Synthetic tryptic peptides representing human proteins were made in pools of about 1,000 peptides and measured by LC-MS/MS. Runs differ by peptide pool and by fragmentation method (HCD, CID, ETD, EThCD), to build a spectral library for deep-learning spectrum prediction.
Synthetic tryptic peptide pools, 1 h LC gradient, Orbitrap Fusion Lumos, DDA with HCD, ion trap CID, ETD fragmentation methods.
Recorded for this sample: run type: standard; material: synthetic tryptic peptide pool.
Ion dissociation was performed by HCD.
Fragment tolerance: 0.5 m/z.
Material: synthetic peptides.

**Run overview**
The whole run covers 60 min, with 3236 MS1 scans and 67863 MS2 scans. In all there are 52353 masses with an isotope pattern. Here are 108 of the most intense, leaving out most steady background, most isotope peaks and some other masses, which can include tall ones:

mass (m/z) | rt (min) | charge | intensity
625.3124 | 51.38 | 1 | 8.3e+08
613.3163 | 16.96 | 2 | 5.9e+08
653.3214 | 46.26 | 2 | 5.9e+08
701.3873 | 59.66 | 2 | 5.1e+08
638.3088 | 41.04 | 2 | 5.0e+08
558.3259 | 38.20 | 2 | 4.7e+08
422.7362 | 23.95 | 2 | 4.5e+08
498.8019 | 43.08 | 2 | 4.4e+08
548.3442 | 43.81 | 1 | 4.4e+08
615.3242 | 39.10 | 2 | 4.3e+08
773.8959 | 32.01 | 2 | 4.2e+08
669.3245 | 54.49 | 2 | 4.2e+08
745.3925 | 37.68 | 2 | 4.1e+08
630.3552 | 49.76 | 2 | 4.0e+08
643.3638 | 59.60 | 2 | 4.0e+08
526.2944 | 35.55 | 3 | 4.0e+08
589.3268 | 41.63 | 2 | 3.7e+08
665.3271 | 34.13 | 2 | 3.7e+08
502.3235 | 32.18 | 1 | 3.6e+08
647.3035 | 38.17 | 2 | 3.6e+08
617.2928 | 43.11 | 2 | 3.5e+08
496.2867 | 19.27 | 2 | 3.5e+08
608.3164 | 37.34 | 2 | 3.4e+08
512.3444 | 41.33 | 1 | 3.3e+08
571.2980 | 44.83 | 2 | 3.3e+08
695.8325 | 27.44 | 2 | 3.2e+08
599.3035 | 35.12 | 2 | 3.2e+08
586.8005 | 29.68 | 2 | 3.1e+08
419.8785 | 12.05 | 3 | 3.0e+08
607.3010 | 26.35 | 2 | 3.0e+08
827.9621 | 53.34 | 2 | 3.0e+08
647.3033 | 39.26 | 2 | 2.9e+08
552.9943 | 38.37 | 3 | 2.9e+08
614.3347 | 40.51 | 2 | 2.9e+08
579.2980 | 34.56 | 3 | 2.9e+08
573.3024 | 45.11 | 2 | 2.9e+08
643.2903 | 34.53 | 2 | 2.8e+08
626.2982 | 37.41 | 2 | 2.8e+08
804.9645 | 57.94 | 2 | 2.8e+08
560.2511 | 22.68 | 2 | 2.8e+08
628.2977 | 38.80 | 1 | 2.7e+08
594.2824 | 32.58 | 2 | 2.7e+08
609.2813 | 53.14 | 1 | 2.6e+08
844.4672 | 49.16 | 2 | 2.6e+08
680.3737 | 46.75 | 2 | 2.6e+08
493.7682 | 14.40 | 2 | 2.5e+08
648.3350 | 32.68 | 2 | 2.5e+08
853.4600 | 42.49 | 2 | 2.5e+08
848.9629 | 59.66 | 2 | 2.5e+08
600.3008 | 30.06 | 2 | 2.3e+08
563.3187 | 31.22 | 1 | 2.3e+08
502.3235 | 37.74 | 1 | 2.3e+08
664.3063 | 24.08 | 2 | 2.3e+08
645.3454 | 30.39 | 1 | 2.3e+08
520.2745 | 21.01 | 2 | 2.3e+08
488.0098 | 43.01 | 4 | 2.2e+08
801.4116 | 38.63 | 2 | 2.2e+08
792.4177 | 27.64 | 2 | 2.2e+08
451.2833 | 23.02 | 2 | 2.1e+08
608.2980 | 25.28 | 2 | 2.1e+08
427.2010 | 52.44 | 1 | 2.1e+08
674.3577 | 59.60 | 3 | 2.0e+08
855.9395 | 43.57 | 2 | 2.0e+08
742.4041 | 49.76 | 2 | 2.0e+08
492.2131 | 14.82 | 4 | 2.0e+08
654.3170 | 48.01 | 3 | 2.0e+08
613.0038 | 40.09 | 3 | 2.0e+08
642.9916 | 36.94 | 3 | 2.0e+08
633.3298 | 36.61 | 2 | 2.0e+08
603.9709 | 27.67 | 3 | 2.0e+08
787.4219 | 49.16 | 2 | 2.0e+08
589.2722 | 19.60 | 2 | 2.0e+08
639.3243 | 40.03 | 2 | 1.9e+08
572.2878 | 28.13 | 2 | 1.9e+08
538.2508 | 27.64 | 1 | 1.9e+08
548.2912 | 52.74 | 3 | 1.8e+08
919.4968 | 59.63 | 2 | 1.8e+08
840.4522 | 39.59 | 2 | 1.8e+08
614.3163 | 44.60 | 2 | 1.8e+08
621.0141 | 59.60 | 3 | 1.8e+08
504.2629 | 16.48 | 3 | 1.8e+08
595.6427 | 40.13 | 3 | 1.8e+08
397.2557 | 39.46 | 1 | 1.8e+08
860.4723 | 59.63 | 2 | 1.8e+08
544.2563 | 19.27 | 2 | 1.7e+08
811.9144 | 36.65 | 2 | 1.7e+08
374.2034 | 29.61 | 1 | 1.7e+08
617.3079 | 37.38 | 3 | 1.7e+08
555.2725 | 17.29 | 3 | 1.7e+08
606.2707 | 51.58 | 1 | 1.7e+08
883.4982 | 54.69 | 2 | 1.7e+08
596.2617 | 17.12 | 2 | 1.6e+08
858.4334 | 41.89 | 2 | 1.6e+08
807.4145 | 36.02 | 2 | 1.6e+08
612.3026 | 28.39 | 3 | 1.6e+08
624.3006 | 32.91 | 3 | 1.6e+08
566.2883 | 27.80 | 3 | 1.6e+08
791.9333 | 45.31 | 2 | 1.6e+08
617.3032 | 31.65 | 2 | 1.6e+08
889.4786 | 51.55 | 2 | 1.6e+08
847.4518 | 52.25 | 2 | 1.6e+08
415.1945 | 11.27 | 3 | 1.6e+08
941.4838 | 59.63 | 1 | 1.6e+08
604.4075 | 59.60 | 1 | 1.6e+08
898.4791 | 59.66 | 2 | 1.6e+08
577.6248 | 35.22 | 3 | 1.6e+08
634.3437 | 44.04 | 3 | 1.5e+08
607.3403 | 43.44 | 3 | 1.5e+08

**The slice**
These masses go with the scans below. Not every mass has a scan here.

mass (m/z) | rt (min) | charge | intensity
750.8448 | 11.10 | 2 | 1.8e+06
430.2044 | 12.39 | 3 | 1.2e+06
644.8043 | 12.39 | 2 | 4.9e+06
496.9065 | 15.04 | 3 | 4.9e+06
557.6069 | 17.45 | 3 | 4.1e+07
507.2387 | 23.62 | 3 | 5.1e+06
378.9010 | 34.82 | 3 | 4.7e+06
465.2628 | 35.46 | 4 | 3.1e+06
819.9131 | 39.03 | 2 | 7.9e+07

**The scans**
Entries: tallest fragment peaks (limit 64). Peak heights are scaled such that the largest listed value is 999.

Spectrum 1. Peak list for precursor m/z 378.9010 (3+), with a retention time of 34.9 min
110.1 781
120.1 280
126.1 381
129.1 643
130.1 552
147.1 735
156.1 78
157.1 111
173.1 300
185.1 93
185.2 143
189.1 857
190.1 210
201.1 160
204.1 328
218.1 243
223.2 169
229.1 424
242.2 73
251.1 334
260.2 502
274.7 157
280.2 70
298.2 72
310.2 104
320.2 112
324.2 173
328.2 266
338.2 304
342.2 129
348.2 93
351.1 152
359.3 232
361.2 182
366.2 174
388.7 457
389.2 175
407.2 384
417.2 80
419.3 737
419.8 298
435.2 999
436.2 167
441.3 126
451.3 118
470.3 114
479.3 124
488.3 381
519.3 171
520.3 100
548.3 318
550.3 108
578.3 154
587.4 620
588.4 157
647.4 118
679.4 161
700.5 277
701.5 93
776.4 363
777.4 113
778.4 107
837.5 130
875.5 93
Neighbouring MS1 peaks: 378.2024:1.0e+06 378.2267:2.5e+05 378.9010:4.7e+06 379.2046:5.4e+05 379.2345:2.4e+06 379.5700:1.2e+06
Peak assignments:
- 120.1: immonium F
- 185.2: a2
- 223.2: y2
- 407.2: b7 2+
- 417.2: y4-H2O
- 435.2: y4
- 436.2: y4 13C
- 470.3: b4-H2O
- 488.3: b4
- 548.3: y5
- 587.4: b5
- 588.4: b5 13C
- 647.4: y6
- 700.5: b6
- 701.5: b6 13C
Proposed peptide: VIFQVILVFG
Match confidence: high, 85%
Also possible: LALIHVEIQV (very low, 5%)
Different peptides fit this precursor.

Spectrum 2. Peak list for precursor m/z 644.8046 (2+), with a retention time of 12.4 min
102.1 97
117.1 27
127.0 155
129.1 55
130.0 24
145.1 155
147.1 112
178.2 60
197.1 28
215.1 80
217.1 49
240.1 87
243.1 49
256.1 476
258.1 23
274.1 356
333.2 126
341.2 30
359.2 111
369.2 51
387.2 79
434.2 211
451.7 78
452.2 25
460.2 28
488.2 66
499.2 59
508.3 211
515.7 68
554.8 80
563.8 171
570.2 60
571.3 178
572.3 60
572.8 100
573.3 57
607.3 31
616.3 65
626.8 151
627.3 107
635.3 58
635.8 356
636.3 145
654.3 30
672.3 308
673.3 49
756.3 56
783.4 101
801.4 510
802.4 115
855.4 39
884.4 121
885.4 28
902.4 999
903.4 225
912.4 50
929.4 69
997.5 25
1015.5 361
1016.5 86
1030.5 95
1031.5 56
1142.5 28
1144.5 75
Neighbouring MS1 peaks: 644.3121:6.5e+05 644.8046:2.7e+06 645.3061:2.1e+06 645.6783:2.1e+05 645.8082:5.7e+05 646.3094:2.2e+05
Peak assignments:
- 240.1: b2-H2O
- 258.1: b2
- 341.2: y3-H2O
- 359.2: y3 or a3
- 369.2: b3-H2O
- 451.7: y7 2+
- 499.2: b4-NH3
- 627.3: b5-H2O or y5-NH3
- 635.8: prec-H2O 2+
- 756.3: y6-NH3
- 783.4: b6-H2O
- 801.4: b6
- 802.4: b6 13C
- 884.4: y7-H2O
- 902.4: y7
- 903.4: y7 13C
- 912.4: b7-H2O
- 1142.5: y9-H2O
Proposed peptide: QEEEERENLL
Match confidence: very high, 99%
Also possible: -

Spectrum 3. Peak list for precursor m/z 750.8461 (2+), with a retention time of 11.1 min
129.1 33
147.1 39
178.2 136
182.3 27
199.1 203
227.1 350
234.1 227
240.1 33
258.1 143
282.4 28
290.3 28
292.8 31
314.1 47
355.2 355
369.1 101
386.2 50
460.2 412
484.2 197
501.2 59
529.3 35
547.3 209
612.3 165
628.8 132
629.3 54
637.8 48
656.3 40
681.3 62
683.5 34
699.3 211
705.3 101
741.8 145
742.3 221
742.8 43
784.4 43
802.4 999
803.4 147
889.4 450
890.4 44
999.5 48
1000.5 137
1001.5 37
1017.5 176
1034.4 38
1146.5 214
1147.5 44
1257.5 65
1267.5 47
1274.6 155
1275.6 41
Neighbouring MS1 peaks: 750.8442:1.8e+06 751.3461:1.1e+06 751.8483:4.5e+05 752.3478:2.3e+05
Peak assignments:
- 199.1: a2
- 227.1: b2
- 355.2: b3
- 484.2: b4
- 612.3: b5
- 628.8: y10-H2O 2+
- 637.8: y10 2+
- 681.3: a6
- 741.8: prec-H2O 2+
- 889.4: y7
- 890.4: y7 13C
- 999.5: y8-H2O
- 1000.5: y8-NH3
- 1001.5: y8-NH3 13C
- 1017.5: y8
- 1146.5: y9
- 1147.5: y9 13C
- 1257.5: y10-NH3
- 1274.6: y10
- 1275.6: y10 13C
Proposed peptide: PEKEQPTEEEER
Match confidence: high, 90%
Also possible: -

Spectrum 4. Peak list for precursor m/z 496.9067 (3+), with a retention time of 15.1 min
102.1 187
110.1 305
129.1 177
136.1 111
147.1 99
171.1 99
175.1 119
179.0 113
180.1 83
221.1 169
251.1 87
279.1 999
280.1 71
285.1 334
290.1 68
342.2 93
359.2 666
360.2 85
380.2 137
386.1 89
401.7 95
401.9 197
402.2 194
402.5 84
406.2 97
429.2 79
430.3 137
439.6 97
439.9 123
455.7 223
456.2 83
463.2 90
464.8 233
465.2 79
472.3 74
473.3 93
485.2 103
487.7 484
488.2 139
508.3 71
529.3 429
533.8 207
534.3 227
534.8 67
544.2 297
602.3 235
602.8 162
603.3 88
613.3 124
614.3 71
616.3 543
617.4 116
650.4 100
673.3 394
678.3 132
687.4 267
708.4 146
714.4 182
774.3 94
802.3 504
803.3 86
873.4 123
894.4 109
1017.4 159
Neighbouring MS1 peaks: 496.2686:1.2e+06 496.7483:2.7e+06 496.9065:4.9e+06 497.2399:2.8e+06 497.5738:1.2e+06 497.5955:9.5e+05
Peak assignments:
- 175.1: y1
- 401.9: y8 2+
- 529.3: y5 or b4
- 616.3: y6 or b5
- 673.3: y7
- 687.4: b6 or y13 2+
- 802.3: y8
- 803.3: y8 13C
- 873.4: y9 or b8
Proposed peptide: DEKRSAEGSPGAER
Match confidence: moderate, 70%
Also possible: -

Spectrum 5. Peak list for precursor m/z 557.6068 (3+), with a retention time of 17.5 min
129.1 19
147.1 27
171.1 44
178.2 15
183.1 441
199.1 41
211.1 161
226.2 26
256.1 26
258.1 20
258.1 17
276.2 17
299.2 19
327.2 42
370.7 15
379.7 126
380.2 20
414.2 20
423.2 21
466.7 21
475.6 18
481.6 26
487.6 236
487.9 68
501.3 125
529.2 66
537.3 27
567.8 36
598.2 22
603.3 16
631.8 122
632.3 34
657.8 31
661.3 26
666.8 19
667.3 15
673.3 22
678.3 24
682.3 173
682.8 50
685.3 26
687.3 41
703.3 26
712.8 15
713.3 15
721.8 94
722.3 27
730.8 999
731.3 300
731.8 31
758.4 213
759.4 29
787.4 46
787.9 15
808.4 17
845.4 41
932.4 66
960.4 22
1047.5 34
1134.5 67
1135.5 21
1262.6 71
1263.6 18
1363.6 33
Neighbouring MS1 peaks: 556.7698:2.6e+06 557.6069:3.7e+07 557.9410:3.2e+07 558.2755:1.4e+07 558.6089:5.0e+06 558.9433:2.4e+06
Peak assignments:
- 147.1: y1
- 183.1: a2
- 211.1: b2
- 276.2: y2
- 379.7: y6 2+
- 423.2: y7 2+
- 466.7: y8 2+
- 487.6: y14 3+
- 501.3: y4
- 537.3: b6
- 567.8: y10 2+
- 631.8: y12 2+
- 661.3: y5
- 673.3: y13-H2O 2+
- 682.3: y13 2+
- 721.8: y14-H2O 2+
- 730.8: y14 2+
- 758.4: y6
- 759.4: y6 13C
- 787.4: y15 2+
- 845.4: y7
- 932.4: y8
- 1047.5: y9
- 1134.5: y10
- 1135.5: y10 13C
- 1262.6: y12
- 1263.6: y12 13C
- 1363.6: y13
Proposed peptide: PLPTGASDSSPC(+57.02)PKEK
Match confidence: high, 90%
Also possible: -

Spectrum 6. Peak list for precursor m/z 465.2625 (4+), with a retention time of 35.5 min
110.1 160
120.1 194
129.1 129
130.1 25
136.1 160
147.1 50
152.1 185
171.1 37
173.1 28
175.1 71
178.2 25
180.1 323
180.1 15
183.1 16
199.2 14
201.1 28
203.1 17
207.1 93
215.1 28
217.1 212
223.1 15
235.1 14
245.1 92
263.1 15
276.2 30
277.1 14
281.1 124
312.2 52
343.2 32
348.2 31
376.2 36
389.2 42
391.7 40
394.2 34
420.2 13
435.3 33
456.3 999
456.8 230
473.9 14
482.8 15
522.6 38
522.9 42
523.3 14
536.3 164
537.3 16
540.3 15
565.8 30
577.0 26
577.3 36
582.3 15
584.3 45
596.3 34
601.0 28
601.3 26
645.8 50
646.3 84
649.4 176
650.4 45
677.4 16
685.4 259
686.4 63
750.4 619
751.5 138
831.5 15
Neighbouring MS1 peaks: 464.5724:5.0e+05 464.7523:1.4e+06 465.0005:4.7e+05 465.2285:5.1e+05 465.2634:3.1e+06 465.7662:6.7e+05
Peak assignments:
- 129.1: y1-H2O
- 147.1: y1
- 180.1: b3 2+
- 276.2: y2
- 601.3: y10 2+
- 750.4: y13 2+
Proposed peptide: QTQVTVQKIGKEIEEK
Match confidence: high, 85%
Also possible: -

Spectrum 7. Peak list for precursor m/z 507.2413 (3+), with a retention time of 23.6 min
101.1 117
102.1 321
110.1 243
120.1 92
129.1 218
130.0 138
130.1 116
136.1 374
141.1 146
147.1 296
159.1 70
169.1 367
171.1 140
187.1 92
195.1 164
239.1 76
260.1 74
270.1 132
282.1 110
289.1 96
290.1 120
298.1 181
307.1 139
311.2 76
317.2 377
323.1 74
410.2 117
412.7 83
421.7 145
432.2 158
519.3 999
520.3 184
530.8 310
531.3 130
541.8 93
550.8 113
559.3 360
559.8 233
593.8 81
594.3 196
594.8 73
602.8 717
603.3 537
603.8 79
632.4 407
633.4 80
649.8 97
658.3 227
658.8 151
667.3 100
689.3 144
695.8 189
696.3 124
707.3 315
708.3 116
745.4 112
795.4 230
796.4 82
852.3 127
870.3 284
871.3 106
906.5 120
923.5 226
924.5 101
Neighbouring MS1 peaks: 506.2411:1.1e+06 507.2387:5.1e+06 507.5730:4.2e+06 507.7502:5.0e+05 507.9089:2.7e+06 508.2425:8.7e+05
Peak assignments:
- 120.1: immonium F
- 187.1: b2-H2O
- 432.2: y4
- 519.3: y5
- 520.3: y5 13C
- 632.4: y6
- 633.4: y6 13C
- 658.3: y12 2+
- 906.5: y9
Proposed peptide: GFRPRGGC(+57.02)ISNDSP
Match confidence: high, 90%
Also possible: KDSAHKEGAM(+15.99)TVET (very low, 5%)
Different peptides fit this precursor.

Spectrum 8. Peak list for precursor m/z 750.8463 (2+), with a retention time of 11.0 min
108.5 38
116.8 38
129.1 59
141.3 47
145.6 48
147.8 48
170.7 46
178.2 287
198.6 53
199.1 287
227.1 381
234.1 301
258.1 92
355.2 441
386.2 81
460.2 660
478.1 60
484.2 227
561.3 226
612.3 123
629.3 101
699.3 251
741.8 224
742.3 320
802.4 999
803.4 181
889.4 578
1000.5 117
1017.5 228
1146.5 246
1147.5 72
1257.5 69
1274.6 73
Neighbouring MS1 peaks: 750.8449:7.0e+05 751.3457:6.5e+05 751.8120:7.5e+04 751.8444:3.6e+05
The same precursor as scan 3 and at about the same time. Recurring here: that scan's b2, b3, b4, b5, y7, y8, y9 and y10.
Peak assignments:
- 199.1: a2
- 227.1: b2
- 355.2: b3
- 484.2: b4
- 612.3: b5
- 629.3: y10-H2O 2+ or y10-NH3 2+
- 741.8: prec-H2O 2+
- 889.4: y7
- 1000.5: y8-NH3
- 1017.5: y8
- 1146.5: y9
- 1147.5: y9 13C
- 1257.5: y10-NH3
- 1274.6: y10
Proposed peptide: PEKEQPTEEEER
Match confidence: high, 90%
Also possible: -

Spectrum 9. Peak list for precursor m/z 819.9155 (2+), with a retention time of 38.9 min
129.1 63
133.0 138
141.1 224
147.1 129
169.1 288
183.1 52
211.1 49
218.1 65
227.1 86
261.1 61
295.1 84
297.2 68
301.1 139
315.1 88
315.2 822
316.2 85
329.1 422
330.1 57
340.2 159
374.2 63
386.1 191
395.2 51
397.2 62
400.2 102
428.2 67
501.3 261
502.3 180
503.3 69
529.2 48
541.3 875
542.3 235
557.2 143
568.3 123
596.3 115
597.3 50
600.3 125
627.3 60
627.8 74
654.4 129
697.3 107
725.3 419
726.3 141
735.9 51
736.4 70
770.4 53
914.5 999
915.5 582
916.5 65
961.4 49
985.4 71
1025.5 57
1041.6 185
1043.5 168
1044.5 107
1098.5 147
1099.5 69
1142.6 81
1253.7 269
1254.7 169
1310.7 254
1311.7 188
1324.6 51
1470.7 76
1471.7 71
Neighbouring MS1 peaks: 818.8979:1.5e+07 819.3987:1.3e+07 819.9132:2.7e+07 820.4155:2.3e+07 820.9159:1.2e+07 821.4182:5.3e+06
Peak assignments:
- 129.1: y1-H2O
- 141.1: a2
- 147.1: y1
- 169.1: b2
- 218.1: y2
- 297.2: y3-H2O
- 301.1: a3
- 315.2: y3
- 329.1: b3
- 386.1: b4
- 400.2: y7-H2O 2+
- 541.3: y5
- 542.3: y5 13C
- 568.3: a6
- 596.3: b6
- 597.3: b6 13C
- 627.3: y11 2+
- 654.4: y6
- 697.3: a7
- 725.3: b7
- 726.3: b7 13C
- 735.9: y13 2+
- 914.5: y8
- 915.5: y8 13C
- 985.4: b9
- 1025.5: y9-H2O
- 1043.5: y9
- 1044.5: y9 13C
- 1098.5: b10
- 1099.5: b10 13C
- 1253.7: y11
- 1254.7: y11 13C
- 1310.7: y12
- 1311.7: y12 13C
- 1324.6: b12
- 1470.7: y13
- 1471.7: y13 13C
Proposed peptide: PAC(+57.02)GPLEPYLPEPAK
Match confidence: high, 90%
Also possible: -

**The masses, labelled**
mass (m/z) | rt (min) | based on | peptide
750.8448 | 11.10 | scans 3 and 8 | PEKEQPTEEEER
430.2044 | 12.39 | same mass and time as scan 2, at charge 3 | QEEEERENLL
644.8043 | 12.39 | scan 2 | QEEEERENLL
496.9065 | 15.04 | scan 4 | DEKRSAEGSPGAER (uncertain)
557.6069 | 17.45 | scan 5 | PLPTGASDSSPC(+57.02)PKEK
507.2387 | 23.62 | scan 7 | GFRPRGGC(+57.02)ISNDSP
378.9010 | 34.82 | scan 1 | VIFQVILVFG
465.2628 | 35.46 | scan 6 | QTQVTVQKIGKEIEEK
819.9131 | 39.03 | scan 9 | PAC(+57.02)GPLEPYLPEPAK